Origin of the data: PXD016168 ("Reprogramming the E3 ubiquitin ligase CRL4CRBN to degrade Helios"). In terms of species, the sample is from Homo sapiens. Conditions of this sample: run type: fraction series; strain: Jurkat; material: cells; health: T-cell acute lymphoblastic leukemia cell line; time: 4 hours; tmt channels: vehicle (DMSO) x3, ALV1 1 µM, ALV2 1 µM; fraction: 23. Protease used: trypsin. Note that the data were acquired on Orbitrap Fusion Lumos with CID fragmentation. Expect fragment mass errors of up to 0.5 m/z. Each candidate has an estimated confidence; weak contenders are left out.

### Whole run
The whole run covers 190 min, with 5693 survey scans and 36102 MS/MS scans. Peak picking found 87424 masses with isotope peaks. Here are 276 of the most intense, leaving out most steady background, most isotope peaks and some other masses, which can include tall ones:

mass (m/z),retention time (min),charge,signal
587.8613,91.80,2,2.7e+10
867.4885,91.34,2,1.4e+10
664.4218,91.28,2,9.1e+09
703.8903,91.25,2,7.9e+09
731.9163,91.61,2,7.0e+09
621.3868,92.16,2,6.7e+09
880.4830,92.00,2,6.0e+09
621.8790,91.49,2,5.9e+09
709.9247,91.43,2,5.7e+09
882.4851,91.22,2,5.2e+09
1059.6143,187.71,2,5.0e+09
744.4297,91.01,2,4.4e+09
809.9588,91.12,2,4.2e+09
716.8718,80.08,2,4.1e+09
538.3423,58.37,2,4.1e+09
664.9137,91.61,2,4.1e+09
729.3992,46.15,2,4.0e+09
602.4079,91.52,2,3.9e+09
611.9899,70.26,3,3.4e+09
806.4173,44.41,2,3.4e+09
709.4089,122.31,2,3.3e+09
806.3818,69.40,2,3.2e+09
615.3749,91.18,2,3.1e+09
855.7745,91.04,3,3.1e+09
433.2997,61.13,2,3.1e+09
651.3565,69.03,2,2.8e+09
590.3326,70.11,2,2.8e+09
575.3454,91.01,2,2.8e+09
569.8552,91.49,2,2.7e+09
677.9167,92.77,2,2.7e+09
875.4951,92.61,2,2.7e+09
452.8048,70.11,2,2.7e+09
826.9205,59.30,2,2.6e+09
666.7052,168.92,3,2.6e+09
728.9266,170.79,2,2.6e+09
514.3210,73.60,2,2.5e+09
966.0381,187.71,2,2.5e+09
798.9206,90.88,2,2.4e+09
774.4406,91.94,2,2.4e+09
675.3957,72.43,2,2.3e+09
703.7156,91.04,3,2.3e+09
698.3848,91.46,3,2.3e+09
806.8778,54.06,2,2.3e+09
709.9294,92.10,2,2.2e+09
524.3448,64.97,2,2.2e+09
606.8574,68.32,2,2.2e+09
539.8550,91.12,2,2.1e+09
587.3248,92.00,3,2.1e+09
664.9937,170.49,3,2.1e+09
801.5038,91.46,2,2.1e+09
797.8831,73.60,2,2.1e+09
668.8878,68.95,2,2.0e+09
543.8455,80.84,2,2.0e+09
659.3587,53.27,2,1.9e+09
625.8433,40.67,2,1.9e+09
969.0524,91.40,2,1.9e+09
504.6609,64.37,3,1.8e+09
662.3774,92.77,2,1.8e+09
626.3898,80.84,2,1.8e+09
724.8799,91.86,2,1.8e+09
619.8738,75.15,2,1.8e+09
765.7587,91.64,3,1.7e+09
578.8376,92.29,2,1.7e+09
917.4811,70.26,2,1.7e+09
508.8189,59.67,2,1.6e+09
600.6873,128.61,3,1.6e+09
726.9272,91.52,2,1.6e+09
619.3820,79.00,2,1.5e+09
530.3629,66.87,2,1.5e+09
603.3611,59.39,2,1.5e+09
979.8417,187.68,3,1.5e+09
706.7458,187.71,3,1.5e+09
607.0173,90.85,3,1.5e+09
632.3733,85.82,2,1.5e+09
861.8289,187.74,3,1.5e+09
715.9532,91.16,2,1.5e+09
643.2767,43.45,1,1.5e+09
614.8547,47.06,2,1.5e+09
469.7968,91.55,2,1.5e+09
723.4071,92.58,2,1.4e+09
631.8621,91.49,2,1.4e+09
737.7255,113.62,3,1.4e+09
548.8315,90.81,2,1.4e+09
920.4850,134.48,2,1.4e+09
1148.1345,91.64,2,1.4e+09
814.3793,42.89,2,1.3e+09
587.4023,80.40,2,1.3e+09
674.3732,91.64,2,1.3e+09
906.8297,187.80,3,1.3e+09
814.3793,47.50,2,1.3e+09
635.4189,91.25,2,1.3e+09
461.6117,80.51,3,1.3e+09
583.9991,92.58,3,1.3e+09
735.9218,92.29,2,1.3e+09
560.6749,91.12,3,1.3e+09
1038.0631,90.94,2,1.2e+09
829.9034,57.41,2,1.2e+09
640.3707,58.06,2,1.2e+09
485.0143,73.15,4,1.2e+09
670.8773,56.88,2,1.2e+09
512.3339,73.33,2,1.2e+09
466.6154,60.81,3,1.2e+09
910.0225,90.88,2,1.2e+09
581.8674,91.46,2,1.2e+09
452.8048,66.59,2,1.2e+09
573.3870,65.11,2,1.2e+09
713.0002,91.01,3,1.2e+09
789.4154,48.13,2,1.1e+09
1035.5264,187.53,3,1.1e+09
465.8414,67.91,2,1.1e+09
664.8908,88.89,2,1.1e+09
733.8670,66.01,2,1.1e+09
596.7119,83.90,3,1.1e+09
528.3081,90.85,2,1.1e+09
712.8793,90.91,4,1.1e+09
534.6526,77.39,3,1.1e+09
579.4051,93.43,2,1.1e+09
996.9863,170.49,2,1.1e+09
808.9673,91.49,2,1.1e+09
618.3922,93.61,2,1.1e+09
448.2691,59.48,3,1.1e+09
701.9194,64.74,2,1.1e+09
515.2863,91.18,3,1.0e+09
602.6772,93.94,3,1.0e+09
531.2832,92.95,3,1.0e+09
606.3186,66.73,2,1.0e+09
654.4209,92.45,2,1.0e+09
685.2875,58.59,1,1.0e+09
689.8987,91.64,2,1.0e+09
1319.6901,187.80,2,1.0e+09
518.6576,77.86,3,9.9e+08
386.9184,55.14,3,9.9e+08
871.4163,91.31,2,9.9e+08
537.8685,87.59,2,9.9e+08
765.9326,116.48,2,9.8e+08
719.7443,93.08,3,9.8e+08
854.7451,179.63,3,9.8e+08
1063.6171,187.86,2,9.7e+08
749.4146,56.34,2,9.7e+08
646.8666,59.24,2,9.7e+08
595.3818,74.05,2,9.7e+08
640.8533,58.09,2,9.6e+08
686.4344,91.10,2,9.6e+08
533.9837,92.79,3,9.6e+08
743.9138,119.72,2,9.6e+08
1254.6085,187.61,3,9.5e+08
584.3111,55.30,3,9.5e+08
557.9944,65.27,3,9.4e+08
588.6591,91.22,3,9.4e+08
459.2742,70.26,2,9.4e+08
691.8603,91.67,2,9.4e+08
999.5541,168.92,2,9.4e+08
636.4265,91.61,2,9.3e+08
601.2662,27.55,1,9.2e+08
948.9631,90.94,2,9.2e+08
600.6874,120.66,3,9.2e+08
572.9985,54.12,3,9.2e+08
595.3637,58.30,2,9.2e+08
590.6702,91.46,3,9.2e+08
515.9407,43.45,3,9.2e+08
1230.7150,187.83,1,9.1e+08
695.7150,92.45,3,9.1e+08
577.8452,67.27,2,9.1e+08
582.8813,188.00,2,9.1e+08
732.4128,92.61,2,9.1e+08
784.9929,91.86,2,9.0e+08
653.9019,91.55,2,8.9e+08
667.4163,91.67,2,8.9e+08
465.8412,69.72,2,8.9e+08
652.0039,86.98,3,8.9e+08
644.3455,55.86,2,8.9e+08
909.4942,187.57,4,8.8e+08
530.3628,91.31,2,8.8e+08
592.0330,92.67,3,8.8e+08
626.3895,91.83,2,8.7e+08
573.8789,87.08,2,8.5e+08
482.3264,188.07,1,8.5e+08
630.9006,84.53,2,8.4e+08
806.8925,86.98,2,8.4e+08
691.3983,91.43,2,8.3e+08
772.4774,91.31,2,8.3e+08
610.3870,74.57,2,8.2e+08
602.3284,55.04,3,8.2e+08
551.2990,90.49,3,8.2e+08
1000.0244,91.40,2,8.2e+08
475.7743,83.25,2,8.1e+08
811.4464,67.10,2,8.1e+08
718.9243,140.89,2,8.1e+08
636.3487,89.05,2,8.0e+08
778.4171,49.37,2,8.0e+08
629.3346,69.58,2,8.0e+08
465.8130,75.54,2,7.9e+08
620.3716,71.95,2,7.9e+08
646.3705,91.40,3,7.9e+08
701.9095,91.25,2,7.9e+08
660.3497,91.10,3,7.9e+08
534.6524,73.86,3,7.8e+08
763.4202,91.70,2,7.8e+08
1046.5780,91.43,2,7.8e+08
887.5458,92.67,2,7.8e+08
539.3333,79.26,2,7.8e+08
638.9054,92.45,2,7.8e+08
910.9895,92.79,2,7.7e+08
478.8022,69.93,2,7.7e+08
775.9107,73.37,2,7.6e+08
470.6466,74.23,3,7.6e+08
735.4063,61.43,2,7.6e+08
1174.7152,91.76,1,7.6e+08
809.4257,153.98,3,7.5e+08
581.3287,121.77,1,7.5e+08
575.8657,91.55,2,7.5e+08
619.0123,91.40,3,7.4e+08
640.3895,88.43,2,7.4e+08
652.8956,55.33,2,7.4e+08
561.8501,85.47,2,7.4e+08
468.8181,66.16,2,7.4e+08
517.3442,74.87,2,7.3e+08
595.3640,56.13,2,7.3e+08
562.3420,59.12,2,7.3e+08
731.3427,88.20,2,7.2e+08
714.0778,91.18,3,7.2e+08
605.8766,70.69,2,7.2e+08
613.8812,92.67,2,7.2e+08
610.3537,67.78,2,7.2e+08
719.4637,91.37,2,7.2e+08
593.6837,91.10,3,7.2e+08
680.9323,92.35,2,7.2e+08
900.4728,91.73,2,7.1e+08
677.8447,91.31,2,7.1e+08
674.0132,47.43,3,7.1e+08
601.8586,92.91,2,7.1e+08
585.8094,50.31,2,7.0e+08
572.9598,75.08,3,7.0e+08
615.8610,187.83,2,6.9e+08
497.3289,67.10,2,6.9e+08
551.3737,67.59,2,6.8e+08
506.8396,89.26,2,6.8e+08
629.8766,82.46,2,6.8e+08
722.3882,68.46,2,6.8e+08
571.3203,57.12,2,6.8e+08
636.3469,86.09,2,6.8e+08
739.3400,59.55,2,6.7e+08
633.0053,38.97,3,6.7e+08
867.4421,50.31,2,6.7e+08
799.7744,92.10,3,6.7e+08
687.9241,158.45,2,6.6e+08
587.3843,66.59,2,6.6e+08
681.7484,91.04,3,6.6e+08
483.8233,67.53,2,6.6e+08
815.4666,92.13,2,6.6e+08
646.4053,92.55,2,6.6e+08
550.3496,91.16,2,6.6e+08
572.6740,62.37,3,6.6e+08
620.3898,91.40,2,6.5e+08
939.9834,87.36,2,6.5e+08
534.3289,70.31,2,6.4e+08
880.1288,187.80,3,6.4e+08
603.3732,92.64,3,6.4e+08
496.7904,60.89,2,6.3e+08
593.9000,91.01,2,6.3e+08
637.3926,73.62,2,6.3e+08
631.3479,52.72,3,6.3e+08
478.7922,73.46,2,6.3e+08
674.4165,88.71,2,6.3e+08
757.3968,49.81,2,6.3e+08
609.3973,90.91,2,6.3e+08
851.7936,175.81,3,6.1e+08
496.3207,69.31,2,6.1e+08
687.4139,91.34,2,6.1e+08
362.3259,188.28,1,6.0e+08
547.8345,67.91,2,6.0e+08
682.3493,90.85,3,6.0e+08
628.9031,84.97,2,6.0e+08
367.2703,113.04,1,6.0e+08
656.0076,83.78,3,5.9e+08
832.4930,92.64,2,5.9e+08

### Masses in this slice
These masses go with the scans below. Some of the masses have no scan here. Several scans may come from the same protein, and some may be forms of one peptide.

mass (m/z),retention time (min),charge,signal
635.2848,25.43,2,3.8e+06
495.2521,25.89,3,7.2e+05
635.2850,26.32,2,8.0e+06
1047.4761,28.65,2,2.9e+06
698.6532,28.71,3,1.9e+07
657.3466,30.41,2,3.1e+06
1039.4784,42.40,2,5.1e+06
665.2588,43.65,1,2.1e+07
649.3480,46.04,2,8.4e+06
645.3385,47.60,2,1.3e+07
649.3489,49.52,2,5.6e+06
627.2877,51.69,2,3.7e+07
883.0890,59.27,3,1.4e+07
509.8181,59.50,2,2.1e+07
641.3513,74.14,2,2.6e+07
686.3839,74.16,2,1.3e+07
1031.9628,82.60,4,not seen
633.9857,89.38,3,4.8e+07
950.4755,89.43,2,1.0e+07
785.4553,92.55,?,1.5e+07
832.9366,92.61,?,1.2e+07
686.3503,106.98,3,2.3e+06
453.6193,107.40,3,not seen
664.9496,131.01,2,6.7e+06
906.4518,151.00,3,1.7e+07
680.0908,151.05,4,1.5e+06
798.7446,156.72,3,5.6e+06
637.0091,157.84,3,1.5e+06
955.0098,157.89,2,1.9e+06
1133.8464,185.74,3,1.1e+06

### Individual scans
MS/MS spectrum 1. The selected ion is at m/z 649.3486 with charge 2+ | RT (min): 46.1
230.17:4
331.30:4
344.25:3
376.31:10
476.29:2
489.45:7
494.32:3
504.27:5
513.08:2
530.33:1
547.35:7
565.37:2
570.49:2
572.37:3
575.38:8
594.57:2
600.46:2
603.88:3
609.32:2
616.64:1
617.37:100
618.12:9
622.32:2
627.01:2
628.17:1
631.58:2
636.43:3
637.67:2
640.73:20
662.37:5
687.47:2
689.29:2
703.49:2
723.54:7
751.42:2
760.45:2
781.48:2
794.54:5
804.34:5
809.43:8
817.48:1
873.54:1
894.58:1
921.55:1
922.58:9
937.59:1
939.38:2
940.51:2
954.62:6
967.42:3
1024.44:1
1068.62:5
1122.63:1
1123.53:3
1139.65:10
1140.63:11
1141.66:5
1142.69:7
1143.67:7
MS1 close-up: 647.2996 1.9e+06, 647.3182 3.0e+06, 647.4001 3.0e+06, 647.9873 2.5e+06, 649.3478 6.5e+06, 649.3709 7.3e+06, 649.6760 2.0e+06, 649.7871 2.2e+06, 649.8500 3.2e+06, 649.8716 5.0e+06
Candidate: (tmt)-MADDM(ox)LK(tmt), 0.99
Peak labels: {"y1+": 376.31, "y2+": 489.45, "b3+": 547.35, "y3+": 636.43, "parent-H2O++": 640.73, "b4+": 662.37, "y4+": 751.42, "b5+": 809.43, "b6+": 922.58}

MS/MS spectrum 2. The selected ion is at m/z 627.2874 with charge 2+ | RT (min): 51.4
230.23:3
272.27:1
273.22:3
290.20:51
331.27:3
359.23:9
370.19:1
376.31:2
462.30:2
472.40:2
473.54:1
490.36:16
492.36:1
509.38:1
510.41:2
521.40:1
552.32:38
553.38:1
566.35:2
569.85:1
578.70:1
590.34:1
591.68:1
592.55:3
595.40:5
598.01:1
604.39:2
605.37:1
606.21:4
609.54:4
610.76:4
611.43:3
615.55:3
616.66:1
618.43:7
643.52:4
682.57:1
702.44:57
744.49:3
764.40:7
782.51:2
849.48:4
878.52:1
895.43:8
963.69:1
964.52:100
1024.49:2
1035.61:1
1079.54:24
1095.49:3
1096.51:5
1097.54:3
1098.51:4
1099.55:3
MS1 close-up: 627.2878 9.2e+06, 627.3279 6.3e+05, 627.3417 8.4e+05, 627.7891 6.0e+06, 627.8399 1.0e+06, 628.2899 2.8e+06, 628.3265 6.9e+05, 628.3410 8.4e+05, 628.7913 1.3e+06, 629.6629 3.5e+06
Candidate: (tmt)-EMPDFDDR, 0.99
Peak labels: {"y2-NH3+": 273.22, "y2+": 290.20, "a1+": 331.27, "b1+": 359.23, "a2+": 462.30, "b2+": 490.36, "y4+": 552.32, "y4+ iso1": 553.38, "parent-H2O++": 618.43, "b4+": 702.44, "y6+": 764.40, "b5+": 849.48, "y7+": 895.43, "b6+": 964.52, "b7+": 1079.54}

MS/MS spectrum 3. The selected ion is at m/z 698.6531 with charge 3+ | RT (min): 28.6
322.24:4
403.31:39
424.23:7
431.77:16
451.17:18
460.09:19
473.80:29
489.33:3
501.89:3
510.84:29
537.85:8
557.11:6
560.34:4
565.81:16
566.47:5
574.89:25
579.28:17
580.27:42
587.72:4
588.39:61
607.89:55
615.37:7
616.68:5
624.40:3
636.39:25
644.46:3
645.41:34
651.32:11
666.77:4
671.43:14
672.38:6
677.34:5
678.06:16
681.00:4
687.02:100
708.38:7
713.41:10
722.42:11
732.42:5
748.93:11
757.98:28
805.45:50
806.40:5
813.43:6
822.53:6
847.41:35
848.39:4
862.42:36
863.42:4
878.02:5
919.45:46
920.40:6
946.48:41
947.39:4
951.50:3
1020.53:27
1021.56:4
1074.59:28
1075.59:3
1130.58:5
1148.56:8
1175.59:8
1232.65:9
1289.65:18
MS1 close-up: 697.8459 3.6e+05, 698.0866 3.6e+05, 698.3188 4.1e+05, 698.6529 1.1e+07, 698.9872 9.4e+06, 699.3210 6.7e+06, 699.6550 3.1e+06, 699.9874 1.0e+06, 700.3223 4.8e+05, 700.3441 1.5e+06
Candidate: (tmt)-VC(cam)AGDDVQTGGPGAEEM(ox)R, 0.99
Peak labels: {"y2+": 322.24, "y7++": 403.31, "y8++": 431.77, "y3+": 451.17, "y9++": 460.09, "b7++": 473.80, "b2+": 489.33, "y10-H2O++": 501.89, "y10++": 510.84, "b8++": 537.85, "b3+": 560.34, "y11-H2O++": 565.81, "y11++": 574.89, "b9-H2O++": 579.28, "y4+": 580.27, "b9++": 588.39, "b10-H2O++": 607.89, "y12-H2O++": 615.37, "y12++": 624.40, "b11-H2O++": 636.39, "b11++": 645.41, "y5+": 651.32, "y6+": 708.38, "b13-H2O++": 713.41, "b13++": 722.42, "b5+": 732.42, "b14-H2O++": 748.93, "b14++": 757.98, "y7+": 805.45, "y7+ iso1": 806.40, "b15-H2O++": 813.43, "b15++": 822.53, "b6+": 847.41, "b6+ iso1": 848.39, "y8+": 862.42, "y8+ iso1": 863.42, "b16-H2O++": 878.02, "y9+": 919.45, "y9+ iso1": 920.40, "b7+": 946.48, "b7+ iso1": 947.39, "b17-H2O++": 951.50, "y10+": 1020.53, "y10+ iso1": 1021.56, "b8+": 1074.59, "b8+ iso1": 1075.59, "y11-H2O+": 1130.58, "y11+": 1148.56, "b9+": 1175.59, "b10+": 1232.65, "b11+": 1289.65}

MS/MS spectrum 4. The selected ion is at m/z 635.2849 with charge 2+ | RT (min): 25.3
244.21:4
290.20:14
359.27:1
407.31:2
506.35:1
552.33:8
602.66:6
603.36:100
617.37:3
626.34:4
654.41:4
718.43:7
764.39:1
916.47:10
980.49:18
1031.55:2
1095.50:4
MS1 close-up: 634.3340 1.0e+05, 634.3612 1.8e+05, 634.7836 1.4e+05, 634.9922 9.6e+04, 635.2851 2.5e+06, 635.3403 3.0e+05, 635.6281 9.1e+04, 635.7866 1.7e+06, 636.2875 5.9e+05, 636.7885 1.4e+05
Compared with scan 2, the neutral mass is about 15.99 Da heavier. Shared peaks include scan 2's b1+, y2+, y4+ and y6+. Moved by the same mass: scan 2's b2+ to 506.35, b4+ to 718.43, b6+ to 980.49, b7+ to 1095.50.
Candidate: (tmt)-EM(ox)PDFDDR, 0.99
Peak labels: {"y2+": 290.20, "b1+": 359.27, "b2+": 506.35, "y4+": 552.33, "b3+": 603.36, "parent-H2O++": 626.34, "b4+": 718.43, "y6+": 764.39, "b6+": 980.49, "b7+": 1095.50}

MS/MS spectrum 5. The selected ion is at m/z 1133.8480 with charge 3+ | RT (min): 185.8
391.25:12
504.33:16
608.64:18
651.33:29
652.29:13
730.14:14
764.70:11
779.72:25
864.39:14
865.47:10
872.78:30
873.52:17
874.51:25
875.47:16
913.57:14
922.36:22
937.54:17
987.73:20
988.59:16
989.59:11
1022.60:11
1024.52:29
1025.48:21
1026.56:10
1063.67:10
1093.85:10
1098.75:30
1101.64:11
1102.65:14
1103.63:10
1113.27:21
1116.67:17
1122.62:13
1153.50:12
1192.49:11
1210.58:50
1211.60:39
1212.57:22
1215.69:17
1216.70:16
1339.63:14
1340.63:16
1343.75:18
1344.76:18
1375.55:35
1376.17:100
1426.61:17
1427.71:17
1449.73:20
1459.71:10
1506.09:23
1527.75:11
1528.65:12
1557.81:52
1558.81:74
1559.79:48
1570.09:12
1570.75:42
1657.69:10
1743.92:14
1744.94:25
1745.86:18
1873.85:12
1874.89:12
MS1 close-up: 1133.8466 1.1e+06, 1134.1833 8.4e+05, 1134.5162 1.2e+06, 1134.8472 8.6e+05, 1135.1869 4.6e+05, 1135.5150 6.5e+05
Candidate: (tmt)-WC(cam)QGINNLQDVWETSEGEC(cam)NVM(ox)LESR, 0.99
Peak labels: {"y3+": 391.25, "y4+": 504.33, "y5+": 651.33, "y5+ iso1": 652.29, "y13++": 764.70, "y7+": 864.39, "b12++": 872.78, "b5+": 874.51, "b5+ iso1": 875.47, "y15++": 922.36, "b14++": 987.73, "y8+": 1024.52, "y8+ iso1": 1025.48, "b7+": 1102.65, "b7+ iso1": 1103.63, "y9+": 1153.50, "y10-H2O+": 1192.49, "y10+": 1210.58, "y10+ iso1": 1211.60, "b8+": 1215.69, "b8+ iso1": 1216.70, "y11+": 1339.63, "b9+": 1343.75, "b9+ iso1": 1344.76, "b21++": 1375.55, "y12+": 1426.61, "y12+ iso1": 1427.71, "y13+": 1527.75, "y13+ iso1": 1528.65, "b11+": 1557.81, "b24++": 1570.09, "b12+": 1743.92}

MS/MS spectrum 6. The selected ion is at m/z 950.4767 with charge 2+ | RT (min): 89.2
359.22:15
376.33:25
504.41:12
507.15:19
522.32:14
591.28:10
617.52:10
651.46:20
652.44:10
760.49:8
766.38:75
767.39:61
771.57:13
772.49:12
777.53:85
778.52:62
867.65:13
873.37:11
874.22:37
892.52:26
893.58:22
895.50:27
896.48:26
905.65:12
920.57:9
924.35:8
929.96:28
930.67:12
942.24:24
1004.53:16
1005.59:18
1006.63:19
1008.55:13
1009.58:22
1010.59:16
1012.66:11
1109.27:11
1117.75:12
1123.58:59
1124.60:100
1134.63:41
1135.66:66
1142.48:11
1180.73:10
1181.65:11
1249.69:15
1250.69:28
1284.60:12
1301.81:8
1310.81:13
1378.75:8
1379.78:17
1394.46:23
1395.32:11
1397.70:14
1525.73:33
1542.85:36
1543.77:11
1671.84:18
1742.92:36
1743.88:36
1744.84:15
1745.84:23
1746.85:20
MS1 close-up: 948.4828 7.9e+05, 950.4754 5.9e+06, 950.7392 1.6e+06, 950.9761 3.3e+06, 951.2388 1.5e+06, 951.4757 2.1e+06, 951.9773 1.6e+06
Candidate: (tmt)-EYEDEIDC(cam)LQK(tmt), 0.99
Peak labels: {"b1+": 359.22, "y1+": 376.33, "y2+": 504.41, "b2+": 522.32, "y3+": 617.52, "b3+": 651.46, "b3+ iso1": 652.44, "y4-NH3+": 760.49, "b4+": 766.38, "y10++": 771.57, "y4+": 777.53, "y5+": 892.52, "b5+": 895.50, "y6+": 1005.59, "b6+": 1008.55, "b7+": 1123.58, "y7+": 1134.63, "y8+": 1249.69, "y9+": 1378.75}

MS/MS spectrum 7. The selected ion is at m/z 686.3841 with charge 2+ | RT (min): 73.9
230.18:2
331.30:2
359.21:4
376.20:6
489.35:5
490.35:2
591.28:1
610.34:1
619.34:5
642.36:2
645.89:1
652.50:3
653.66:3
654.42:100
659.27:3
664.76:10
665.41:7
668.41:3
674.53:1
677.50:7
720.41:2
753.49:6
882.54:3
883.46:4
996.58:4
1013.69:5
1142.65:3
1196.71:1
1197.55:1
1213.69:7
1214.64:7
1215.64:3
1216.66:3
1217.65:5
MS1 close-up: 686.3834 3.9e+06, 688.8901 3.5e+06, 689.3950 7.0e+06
Candidate: (tmt)-EMETYLK(tmt), 0.99
Peak labels: {"a1+": 331.30, "b1+": 359.21, "y1+": 376.20, "y2+": 489.35, "b2+": 490.35, "b3+": 619.34, "y3+": 652.50, "parent-H2O++": 677.50, "b4+": 720.41, "y4+": 753.49, "y5+": 882.54, "b5+": 883.46, "y6+": 1013.69}

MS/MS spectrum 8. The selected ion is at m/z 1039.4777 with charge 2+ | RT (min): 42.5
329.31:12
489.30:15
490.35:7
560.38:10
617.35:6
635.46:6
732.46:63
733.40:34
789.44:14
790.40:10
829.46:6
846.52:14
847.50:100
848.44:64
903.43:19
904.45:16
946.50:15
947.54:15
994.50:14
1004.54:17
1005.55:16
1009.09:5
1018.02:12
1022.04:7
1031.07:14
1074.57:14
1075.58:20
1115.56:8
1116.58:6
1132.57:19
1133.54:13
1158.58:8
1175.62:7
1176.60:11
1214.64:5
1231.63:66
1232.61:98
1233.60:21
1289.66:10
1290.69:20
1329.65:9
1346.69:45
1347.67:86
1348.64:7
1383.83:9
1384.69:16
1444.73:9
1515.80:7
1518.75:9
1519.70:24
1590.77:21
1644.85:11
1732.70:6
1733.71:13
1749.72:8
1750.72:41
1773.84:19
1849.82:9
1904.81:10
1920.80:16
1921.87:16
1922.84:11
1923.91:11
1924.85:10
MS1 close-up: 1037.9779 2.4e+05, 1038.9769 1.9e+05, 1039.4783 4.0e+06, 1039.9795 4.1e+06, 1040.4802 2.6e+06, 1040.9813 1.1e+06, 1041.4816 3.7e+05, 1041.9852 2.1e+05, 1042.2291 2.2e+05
Compared with scan 3, this peptide measures about 16.00 Da lighter. The peaks in common include that scan's b3+, b5+, b6+, b7+, b8+, b9+, b10+ and b11+. Shifted by that mass: scan 3's y5+ to 635.46, y7+ to 789.44, y8+ to 846.52, y9+ to 903.43, y10+ to 1004.54.
Candidate: (tmt)-VC(cam)AGDDVQTGGPGAEEMR, 0.99
Peak labels: {"b1+": 329.31, "b2+": 489.30, "b3+": 560.38, "y5+": 635.46, "b5+": 732.46, "b5+ iso1": 733.40, "y7+": 789.44, "y8+": 846.52, "b6+": 847.50, "b6+ iso1": 848.44, "y9+": 903.43, "b7+": 946.50, "y10+": 1004.54, "b8+": 1074.57, "y11-NH3+": 1115.56, "y11-NH3+ iso1": 1116.58, "y11+": 1132.57, "y11+ iso1": 1133.54, "b9-NH3+": 1158.58, "b9+": 1175.62, "y12+": 1231.63, "b10+": 1232.61, "b10+ iso1": 1233.60, "b11+": 1289.66, "y13-NH3+": 1329.65, "y13+": 1346.69, "y14-NH3+": 1444.73, "y15+": 1518.75, "y17-NH3+": 1732.70, "y17+": 1749.72}

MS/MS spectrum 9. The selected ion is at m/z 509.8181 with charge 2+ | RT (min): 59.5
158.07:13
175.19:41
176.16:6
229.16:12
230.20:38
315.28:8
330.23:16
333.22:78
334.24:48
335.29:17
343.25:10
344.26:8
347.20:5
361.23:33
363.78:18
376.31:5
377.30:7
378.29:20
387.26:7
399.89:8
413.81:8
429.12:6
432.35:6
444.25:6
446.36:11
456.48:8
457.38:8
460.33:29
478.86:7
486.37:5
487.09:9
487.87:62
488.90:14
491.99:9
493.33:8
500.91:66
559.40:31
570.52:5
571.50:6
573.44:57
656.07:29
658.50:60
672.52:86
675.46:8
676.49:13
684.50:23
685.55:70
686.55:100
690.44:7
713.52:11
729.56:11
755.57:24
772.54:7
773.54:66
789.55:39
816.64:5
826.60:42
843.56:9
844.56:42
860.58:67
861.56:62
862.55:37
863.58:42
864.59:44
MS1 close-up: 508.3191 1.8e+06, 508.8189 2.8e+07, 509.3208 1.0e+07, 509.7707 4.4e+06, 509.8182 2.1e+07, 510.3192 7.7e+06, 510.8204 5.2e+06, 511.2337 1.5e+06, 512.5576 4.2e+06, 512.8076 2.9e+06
Candidate: (tmt)-MVLVTAR, 0.99
Peak labels: {"y1-NH3+": 158.07, "y1+": 175.19, "y2-NH3+": 229.16, "a1+": 333.22, "y3+": 347.20, "b1+": 361.23, "a2+": 432.35, "y4+": 446.36, "b2+": 460.33, "parent-H2O++": 500.91, "y5+": 559.40, "b3+": 573.44, "y6+": 658.50, "b4+": 672.52, "b5-H2O+": 755.57, "b5+": 773.54, "a6+": 816.64, "b6-H2O+": 826.60, "b6+": 844.56}

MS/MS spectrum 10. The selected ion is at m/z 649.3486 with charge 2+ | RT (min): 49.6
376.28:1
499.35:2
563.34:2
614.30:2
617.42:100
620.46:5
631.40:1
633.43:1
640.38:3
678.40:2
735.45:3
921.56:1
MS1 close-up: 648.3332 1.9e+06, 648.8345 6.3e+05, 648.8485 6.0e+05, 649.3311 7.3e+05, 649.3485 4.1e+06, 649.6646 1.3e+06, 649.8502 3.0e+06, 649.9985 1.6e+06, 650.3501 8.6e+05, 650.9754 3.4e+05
Candidate: (tmt)-M(ox)ADDMLK(tmt), 0.90
Peak labels: {"y1+": 376.28, "b3+": 563.34, "y3+": 620.46, "parent-H2O++": 640.38, "b4+": 678.40, "y4+": 735.45}

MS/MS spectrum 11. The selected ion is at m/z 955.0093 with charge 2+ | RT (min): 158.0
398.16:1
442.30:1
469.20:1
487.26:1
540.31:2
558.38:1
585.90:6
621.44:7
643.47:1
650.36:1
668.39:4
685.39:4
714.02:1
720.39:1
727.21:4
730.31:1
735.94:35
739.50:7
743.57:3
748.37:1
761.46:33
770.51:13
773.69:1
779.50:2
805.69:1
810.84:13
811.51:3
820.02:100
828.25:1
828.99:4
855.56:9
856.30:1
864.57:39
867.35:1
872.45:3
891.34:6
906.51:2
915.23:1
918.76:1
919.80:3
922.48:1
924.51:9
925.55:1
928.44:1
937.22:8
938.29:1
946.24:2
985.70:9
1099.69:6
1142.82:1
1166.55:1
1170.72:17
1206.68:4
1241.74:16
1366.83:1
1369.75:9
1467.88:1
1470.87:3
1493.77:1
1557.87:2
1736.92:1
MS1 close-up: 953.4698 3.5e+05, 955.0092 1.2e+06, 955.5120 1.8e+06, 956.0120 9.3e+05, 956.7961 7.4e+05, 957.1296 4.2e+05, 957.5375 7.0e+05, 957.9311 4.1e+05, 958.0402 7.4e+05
Candidate: (tmt)-VLTAEELNAAQTSVAY, 0.99
Peak labels: {"y5+": 540.31, "y6+": 668.39, "y7+": 739.50, "b5+": 743.57, "b6-NH3+": 855.56, "b6+": 872.45, "y9+": 924.51, "y9+ iso1": 925.55, "b7+": 985.70, "b8+": 1099.69, "b9+": 1170.72, "b10+": 1241.74, "b11+": 1369.75, "b12+": 1470.87, "b13+": 1557.87}

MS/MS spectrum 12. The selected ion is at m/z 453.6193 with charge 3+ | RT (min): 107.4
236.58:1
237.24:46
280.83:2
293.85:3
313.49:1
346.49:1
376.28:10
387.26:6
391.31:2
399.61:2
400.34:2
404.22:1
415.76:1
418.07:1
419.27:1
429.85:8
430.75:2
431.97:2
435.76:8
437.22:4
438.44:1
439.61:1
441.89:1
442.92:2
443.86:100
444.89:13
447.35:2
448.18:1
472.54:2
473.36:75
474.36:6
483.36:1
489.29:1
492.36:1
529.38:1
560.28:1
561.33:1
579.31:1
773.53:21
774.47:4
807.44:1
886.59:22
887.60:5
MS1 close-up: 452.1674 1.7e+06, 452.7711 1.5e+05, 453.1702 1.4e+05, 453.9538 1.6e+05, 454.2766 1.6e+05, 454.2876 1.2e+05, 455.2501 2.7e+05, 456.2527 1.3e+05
Candidate: (tmt)-IEVMALPK(tmt), 0.35 or (tmt)-VEAPFIPK(tmt), 0.25
Another sequence also explains some of the peaks.
Peak labels (top candidate): {"y2++": 237.24, "y3++": 293.85, "y1+": 376.28, "b5++": 387.26, "b6++": 443.86, "b2+": 472.54, "y2+": 473.36, "y2+ iso1": 474.36, "b5+": 773.53, "b5+ iso1": 774.47, "b6+": 886.59}

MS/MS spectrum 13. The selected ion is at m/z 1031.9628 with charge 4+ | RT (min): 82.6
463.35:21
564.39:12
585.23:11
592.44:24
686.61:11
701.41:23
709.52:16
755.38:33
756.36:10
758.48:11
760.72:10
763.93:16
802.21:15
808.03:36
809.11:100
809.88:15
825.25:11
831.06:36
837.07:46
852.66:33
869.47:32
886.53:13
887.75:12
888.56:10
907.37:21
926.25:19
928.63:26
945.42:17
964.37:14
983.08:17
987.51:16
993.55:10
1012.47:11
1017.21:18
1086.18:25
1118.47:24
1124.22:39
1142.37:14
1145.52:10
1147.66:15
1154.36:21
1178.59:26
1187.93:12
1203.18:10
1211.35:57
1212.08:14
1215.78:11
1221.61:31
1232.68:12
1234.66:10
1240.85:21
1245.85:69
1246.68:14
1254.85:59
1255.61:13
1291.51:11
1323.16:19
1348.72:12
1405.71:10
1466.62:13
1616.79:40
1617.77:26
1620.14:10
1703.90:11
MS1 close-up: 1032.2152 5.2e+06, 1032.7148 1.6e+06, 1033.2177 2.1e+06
Candidate: no confident match

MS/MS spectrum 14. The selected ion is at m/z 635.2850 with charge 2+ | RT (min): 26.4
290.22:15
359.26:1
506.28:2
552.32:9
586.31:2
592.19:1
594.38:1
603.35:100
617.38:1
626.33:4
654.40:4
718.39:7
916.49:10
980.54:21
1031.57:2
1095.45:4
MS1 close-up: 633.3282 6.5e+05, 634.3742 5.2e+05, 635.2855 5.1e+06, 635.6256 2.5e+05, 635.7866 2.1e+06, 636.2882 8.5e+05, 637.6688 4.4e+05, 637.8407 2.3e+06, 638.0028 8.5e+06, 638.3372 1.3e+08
Same precursor as scan 4. Shared peaks include scan 4's b1+, b2+, b3+, b4+, b6+, b7+, y2+ and y4+.
Candidate: (tmt)-EM(ox)PDFDDR, 0.99
Peak labels: {"y2+": 290.22, "b1+": 359.26, "b2+": 506.28, "y4+": 552.32, "b3-NH3+": 586.31, "b3+": 603.35, "parent-H2O++": 626.33, "b4+": 718.39, "b6+": 980.54, "b7+": 1095.45}

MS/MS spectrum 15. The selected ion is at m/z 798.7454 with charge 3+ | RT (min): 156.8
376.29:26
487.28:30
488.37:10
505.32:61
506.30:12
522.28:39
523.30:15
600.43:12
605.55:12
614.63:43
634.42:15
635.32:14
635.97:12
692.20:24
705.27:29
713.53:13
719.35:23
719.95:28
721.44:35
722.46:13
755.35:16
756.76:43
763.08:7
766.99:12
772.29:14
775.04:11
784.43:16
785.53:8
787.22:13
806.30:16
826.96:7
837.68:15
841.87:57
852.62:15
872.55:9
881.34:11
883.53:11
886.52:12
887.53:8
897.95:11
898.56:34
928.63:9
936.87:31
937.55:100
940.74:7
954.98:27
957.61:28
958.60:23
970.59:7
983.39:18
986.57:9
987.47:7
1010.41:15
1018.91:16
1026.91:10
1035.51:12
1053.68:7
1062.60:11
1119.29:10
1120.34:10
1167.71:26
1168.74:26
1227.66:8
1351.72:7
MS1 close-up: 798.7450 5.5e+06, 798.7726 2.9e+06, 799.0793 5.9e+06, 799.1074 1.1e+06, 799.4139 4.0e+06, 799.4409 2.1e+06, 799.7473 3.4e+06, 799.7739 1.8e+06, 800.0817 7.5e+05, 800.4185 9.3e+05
Candidate: GPGNPVPGPLAPLPDYMSEEK(tmt), 0.99
Peak labels: {"y1+": 376.29, "y2+": 505.32, "y2+ iso1": 506.30, "b6+": 522.28, "b6+ iso1": 523.30, "y8++": 614.63, "y3+": 634.42, "y10++": 719.35, "y4+": 721.44, "y4+ iso1": 722.46, "b9-H2O+ or y11++": 755.35, "b16-H2O++": 763.08, "b17++": 837.68, "b10+": 886.52, "b10+ iso1": 887.53, "y15++": 936.87, "b11+": 957.61, "y16++": 986.57, "b13+": 1167.71, "y8+": 1227.66}

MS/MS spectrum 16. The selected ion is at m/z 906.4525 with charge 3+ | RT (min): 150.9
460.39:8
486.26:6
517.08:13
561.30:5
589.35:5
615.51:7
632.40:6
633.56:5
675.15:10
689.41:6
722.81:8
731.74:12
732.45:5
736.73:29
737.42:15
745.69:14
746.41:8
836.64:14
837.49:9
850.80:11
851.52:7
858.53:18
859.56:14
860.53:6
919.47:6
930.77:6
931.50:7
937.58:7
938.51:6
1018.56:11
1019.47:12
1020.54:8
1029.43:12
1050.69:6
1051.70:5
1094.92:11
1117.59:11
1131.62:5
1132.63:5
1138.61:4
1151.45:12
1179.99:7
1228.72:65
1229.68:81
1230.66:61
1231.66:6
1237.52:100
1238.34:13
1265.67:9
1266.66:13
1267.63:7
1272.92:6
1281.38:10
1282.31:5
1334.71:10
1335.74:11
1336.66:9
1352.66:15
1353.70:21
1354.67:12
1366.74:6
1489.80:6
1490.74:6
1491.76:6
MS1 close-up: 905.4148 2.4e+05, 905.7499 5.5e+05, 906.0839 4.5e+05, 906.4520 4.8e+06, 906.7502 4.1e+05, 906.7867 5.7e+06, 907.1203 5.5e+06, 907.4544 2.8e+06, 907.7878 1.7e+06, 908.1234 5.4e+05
Candidate: (tmt)-MEAAGFTISGASHPIC(cam)PVMLGDAR, 0.99
Peak labels: {"b3+": 561.30, "b4+": 632.40, "b5+": 689.41, "b13-H2O++": 736.73, "b13++": 745.69, "b6+": 836.64, "b6+ iso1": 837.49, "b15++": 850.80, "y8+": 858.53, "b7-H2O+": 919.47, "b16++": 930.77, "b7+": 937.58, "y9+": 1018.56, "b8+": 1050.69, "y10+": 1131.62, "y11+": 1228.72, "b11+": 1265.67, "b12-H2O+": 1334.71, "b12+": 1352.66, "b13+": 1489.80, "b13+ iso1": 1490.74}

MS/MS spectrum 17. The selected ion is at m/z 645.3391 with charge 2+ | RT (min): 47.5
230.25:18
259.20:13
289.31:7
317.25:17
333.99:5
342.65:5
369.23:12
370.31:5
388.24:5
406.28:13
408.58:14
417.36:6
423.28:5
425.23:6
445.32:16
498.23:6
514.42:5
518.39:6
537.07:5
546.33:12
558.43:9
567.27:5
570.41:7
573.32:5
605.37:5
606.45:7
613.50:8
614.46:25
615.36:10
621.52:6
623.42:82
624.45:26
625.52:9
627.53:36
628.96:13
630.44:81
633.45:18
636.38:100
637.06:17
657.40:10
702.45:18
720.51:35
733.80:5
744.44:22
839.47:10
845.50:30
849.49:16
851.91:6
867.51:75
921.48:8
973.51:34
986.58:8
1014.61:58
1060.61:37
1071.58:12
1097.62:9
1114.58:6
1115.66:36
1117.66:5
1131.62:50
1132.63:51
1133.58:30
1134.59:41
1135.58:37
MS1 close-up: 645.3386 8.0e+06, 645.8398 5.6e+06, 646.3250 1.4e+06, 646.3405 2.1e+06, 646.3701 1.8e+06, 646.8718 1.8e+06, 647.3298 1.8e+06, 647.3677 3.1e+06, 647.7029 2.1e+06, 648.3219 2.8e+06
Candidate: (tmt)-SQTSSFFTR, 0.99
Peak labels: {"y2-NH3+": 259.20, "a1+": 289.31, "b1+": 317.25, "y3-NH3+": 406.28, "a2+": 417.36, "y3+": 423.28, "b2+": 445.32, "a3+": 518.39, "b3+": 546.33, "y4+": 570.41, "a4+": 605.37, "b4+": 633.45, "parent-H2O++": 636.38, "y5+": 657.40, "b5-H2O+": 702.45, "b5+": 720.51, "y6+": 744.44, "a6+": 839.47, "y7+": 845.50, "b6-H2O+": 849.49, "b6+": 867.51, "y8+": 973.51, "a7+": 986.58, "b7+": 1014.61, "b8-H2O+": 1097.62, "b8+": 1115.66}

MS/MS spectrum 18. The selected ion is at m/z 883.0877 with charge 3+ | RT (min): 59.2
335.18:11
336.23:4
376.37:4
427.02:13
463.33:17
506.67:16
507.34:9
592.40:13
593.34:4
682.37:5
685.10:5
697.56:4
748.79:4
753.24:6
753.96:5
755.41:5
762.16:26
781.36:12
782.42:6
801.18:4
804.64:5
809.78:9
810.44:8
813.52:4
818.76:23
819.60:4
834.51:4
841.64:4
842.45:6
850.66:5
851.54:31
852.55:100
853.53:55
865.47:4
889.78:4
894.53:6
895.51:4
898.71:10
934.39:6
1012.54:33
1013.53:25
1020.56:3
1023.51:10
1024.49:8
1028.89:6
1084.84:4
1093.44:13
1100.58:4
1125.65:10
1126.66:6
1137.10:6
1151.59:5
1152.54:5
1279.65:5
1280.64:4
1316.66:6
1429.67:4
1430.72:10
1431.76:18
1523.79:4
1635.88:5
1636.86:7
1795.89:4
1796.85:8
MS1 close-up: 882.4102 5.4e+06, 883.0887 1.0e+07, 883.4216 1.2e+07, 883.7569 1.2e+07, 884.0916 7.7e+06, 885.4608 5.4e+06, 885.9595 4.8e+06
Candidate: NETHAEVLEQQNELC(cam)PYESK(tmt), 0.99
Peak labels: {"y1+": 376.37, "y5++": 427.02, "y2+": 463.33, "y6++": 506.67, "y3+": 592.40, "y3+ iso1": 593.34, "b6+": 682.37, "y9++": 685.10, "b12++": 697.56, "y4+": 755.41, "b13++": 762.16, "b7+": 781.36, "b7+ iso1": 782.42, "b14-H2O++ or b14-NH3++": 809.78, "b14++": 818.76, "y5-H2O+": 834.51, "y5+": 852.55, "y5+ iso1": 853.53, "b8+": 894.53, "b8+ iso1": 895.51, "b15++": 898.71, "y6+": 1012.54, "y6+ iso1": 1013.53, "b9+": 1023.51, "b9+ iso1": 1024.49, "b18++": 1093.44, "y7+": 1125.65, "y7+ iso1": 1126.66, "b10+": 1151.59, "b11+": 1279.65, "b11+ iso1": 1280.64, "b14+": 1635.88, "b15+": 1795.89}

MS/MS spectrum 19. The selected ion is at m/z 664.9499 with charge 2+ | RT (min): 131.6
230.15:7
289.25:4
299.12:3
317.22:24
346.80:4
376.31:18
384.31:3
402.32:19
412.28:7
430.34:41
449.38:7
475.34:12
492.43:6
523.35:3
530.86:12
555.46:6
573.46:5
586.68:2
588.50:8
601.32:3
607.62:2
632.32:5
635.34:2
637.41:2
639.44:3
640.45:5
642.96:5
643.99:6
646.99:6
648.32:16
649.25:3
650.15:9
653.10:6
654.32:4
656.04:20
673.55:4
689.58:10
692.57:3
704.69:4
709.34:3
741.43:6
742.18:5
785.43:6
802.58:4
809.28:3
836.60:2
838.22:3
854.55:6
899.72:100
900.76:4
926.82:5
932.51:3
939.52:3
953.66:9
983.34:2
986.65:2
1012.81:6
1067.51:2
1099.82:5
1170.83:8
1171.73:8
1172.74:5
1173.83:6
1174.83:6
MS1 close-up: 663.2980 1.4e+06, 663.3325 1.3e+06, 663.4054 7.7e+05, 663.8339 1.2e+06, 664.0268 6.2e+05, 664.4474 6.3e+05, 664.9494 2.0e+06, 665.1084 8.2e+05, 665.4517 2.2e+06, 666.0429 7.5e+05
Candidate: (tmt)-SIPLTIVK(tmt), 0.99
Peak labels: {"a1+": 289.25, "b1+": 317.22, "y1+": 376.31, "a2+": 402.32, "b2-H2O+": 412.28, "b2+": 430.34, "y2+": 475.34, "y3+": 588.50, "b4+": 640.45, "parent-H2O++": 656.04, "y4+": 689.58, "b5+": 741.43, "y5+": 802.58, "b6-H2O+": 836.60, "b6+": 854.55, "y6+": 899.72, "y6+ iso1": 900.76, "b7+": 953.66, "y7+": 1012.81}

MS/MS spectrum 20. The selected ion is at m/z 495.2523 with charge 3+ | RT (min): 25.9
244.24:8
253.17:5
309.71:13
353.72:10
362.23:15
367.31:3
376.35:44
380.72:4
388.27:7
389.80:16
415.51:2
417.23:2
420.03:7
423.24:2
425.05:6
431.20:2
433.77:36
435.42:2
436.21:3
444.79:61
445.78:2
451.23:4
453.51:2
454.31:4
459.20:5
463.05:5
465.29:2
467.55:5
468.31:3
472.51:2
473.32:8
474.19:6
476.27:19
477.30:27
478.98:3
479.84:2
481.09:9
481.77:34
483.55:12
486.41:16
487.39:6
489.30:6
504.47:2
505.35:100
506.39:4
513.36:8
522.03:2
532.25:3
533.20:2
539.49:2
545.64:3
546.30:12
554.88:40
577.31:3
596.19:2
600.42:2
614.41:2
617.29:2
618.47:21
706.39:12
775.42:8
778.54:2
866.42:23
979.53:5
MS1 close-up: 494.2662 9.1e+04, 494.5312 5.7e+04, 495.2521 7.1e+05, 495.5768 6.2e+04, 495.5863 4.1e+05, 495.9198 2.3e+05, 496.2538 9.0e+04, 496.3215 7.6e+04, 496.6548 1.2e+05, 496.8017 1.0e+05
Candidate: HLPDNEC(cam)IEK(tmt), 0.99
Peak labels: {"y3++": 309.71, "b6++": 353.72, "y1+": 376.35, "y4++": 389.80, "b7++": 433.77, "y5++": 454.31, "y2+": 505.35, "y2+ iso1": 506.39, "b9++": 554.88, "b5+": 577.31, "y3-H2O+": 600.42, "y3+": 618.47, "b6+": 706.39, "y4+": 778.54, "b7+": 866.42, "b8+": 979.53}

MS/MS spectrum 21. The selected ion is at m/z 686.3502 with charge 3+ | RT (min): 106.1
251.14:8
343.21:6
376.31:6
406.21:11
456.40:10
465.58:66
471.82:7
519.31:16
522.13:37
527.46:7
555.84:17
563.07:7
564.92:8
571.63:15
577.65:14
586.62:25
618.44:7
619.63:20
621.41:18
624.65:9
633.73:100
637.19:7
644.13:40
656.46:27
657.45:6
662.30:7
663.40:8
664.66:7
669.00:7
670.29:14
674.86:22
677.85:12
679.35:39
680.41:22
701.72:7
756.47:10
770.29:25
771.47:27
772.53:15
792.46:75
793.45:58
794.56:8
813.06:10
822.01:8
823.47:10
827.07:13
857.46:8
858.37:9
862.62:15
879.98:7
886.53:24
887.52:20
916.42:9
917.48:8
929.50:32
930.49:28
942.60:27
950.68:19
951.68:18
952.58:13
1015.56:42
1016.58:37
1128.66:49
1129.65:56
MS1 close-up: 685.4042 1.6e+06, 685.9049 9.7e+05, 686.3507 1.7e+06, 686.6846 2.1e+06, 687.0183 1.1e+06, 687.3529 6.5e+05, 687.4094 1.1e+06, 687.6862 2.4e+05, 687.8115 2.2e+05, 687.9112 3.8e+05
Candidate: (tmt)-LLAEDDELHLC(cam)LAC(cam)R, 0.99
Peak labels: {"b1+": 343.21, "y3+": 406.21, "b2+": 456.40, "y7++": 465.58, "y4+": 519.31, "y8++": 522.13, "b3+": 527.46, "b8-H2O++": 555.84, "b8++": 564.92, "y9++": 586.62, "b9++": 633.73, "y10++": 644.13, "b4+": 656.46, "b4+ iso1": 657.45, "y5-NH3+": 662.30, "y5+": 679.35, "y5+ iso1": 680.41, "b11++": 770.29, "b5+": 771.47, "b5+ iso1": 772.53, "y6+": 792.46, "b6+": 886.53, "y7+": 929.50, "b7+": 1015.56, "b8+": 1128.66}

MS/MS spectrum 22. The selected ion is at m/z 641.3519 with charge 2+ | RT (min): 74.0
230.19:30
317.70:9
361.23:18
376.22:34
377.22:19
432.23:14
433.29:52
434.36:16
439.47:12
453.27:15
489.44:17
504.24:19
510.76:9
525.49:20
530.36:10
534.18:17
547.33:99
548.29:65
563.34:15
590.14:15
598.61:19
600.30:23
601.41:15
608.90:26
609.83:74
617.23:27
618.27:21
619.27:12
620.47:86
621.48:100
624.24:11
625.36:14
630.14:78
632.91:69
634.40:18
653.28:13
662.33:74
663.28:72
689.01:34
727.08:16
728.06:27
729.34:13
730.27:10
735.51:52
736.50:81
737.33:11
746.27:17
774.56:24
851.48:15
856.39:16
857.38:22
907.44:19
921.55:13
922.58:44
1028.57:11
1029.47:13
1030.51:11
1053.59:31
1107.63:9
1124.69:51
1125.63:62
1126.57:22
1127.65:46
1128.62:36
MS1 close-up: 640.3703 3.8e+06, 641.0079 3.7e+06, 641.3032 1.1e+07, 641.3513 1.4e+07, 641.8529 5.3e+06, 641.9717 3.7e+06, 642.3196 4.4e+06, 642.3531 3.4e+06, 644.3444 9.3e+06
Compared with scan 1, this peptide measures about 15.99 Da lighter. The peaks in common include scan 1's b3+, b4+, y1+ and y2+. Moved by the same mass: scan 1's y3+ to 620.47, y4+ to 735.51.
Candidate: (tmt)-MADDMLK(tmt), 0.99
Peak labels: {"b1+": 361.23, "y1+": 376.22, "b2+": 432.23, "y2+": 489.44, "b3+": 547.33, "y3+": 620.47, "a4+": 634.40, "b4+": 662.33, "y4+": 735.51, "y6+": 921.55}

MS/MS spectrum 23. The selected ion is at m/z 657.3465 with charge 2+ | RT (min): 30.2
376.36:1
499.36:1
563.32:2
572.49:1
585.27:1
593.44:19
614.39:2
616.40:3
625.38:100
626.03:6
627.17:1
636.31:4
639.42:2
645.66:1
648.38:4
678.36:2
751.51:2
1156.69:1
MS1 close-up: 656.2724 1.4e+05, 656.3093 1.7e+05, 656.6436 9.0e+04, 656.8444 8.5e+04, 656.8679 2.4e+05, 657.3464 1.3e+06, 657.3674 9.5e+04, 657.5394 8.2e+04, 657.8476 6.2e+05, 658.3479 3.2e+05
Relative to scan 1, this peptide measures about 16.00 Da heavier. Recurring here: that scan's y1+, y3+ and y4+. Moved by the same mass: that scan's b3+ to 563.32, b4+ to 678.36.
Candidate: (tmt)-M(ox)ADDM(ox)LK(tmt), 0.90
Peak labels: {"y1+": 376.36, "b3+": 563.32, "y3+": 636.31, "parent-H2O++": 648.38, "b4+": 678.36, "y4+": 751.51}

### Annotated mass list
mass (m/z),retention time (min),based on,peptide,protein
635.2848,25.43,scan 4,(tmt)-EM(ox)PDFDDR,DOCK2
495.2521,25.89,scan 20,HLPDNEC(cam)IEK(tmt),RARS1
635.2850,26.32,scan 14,(tmt)-EM(ox)PDFDDR,DOCK2
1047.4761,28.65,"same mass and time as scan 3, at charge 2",(tmt)-VC(cam)AGDDVQTGGPGAEEM(ox)R,ERCC5
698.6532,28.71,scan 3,(tmt)-VC(cam)AGDDVQTGGPGAEEM(ox)R,ERCC5
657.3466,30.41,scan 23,(tmt)-M(ox)ADDM(ox)LK(tmt),GCAT
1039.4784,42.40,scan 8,(tmt)-VC(cam)AGDDVQTGGPGAEEMR,ERCC5
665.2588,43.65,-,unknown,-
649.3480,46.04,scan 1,(tmt)-MADDM(ox)LK(tmt),GCAT
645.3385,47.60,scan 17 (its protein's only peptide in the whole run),(tmt)-SQTSSFFTR,RNF34 (rests on one peptide)
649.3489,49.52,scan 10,(tmt)-M(ox)ADDMLK(tmt),GCAT
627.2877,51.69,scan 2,(tmt)-EMPDFDDR,DOCK2
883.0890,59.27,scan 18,NETHAEVLEQQNELC(cam)PYESK(tmt),ERCC5
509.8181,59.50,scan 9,(tmt)-MVLVTAR,ERCC5
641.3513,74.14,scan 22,(tmt)-MADDMLK(tmt),GCAT
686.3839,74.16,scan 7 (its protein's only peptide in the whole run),(tmt)-EMETYLK(tmt),SERINC3 (rests on one peptide)
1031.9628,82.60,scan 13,unknown,-
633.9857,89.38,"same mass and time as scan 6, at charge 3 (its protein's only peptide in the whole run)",(tmt)-EYEDEIDC(cam)LQK(tmt),OBI1 (rests on one peptide)
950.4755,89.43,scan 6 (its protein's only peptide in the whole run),(tmt)-EYEDEIDC(cam)LQK(tmt),OBI1 (rests on one peptide)
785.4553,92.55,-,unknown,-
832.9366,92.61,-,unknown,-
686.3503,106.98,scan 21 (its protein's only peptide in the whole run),(tmt)-LLAEDDELHLC(cam)LAC(cam)R,HSD17B7 (rests on one peptide)
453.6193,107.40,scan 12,(tmt)-IEVMALPK(tmt) (only a guess),-
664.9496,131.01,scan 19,(tmt)-SIPLTIVK(tmt),RARS1
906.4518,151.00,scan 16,(tmt)-MEAAGFTISGASHPIC(cam)PVMLGDAR,GCAT
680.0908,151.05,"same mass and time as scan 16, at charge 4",(tmt)-MEAAGFTISGASHPIC(cam)PVMLGDAR,GCAT
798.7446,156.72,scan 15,GPGNPVPGPLAPLPDYMSEEK(tmt),PRPF8
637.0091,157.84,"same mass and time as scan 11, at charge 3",(tmt)-VLTAEELNAAQTSVAY,RARS1
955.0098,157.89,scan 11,(tmt)-VLTAEELNAAQTSVAY,RARS1
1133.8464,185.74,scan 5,(tmt)-WC(cam)QGINNLQDVWETSEGEC(cam)NVM(ox)LESR,PRPF8

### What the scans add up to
- Scans 1, 10, 16, 22 and 23: 2 peptides of 2-amino-3-ketobutyrate coenzyme A ligase, mitochondrial (GCAT, O75600). These scans cover residues 334-357 and 362-368 of its 419 residues.
- Scans 3, 8, 9 and 18: 3 peptides of DNA excision repair protein ERCC-5 (ERCC5, P28715). These scans cover residues 403-420, 536-555 and 1160-1166 of its 1186 residues.
- Scans 5 and 15: 2 peptides of Pre-mRNA-processing-splicing factor 8 (PRPF8, Q6P2Q9). These scans cover residues 9-29 and 955-980 of its 2335 residues.
- Scans 11, 19 and 20: 3 peptides of Arginine--tRNA ligase, cytoplasmic (RARS1, P54136). These scans cover residues 144-153, 370-377 and 485-500 of its 660 residues.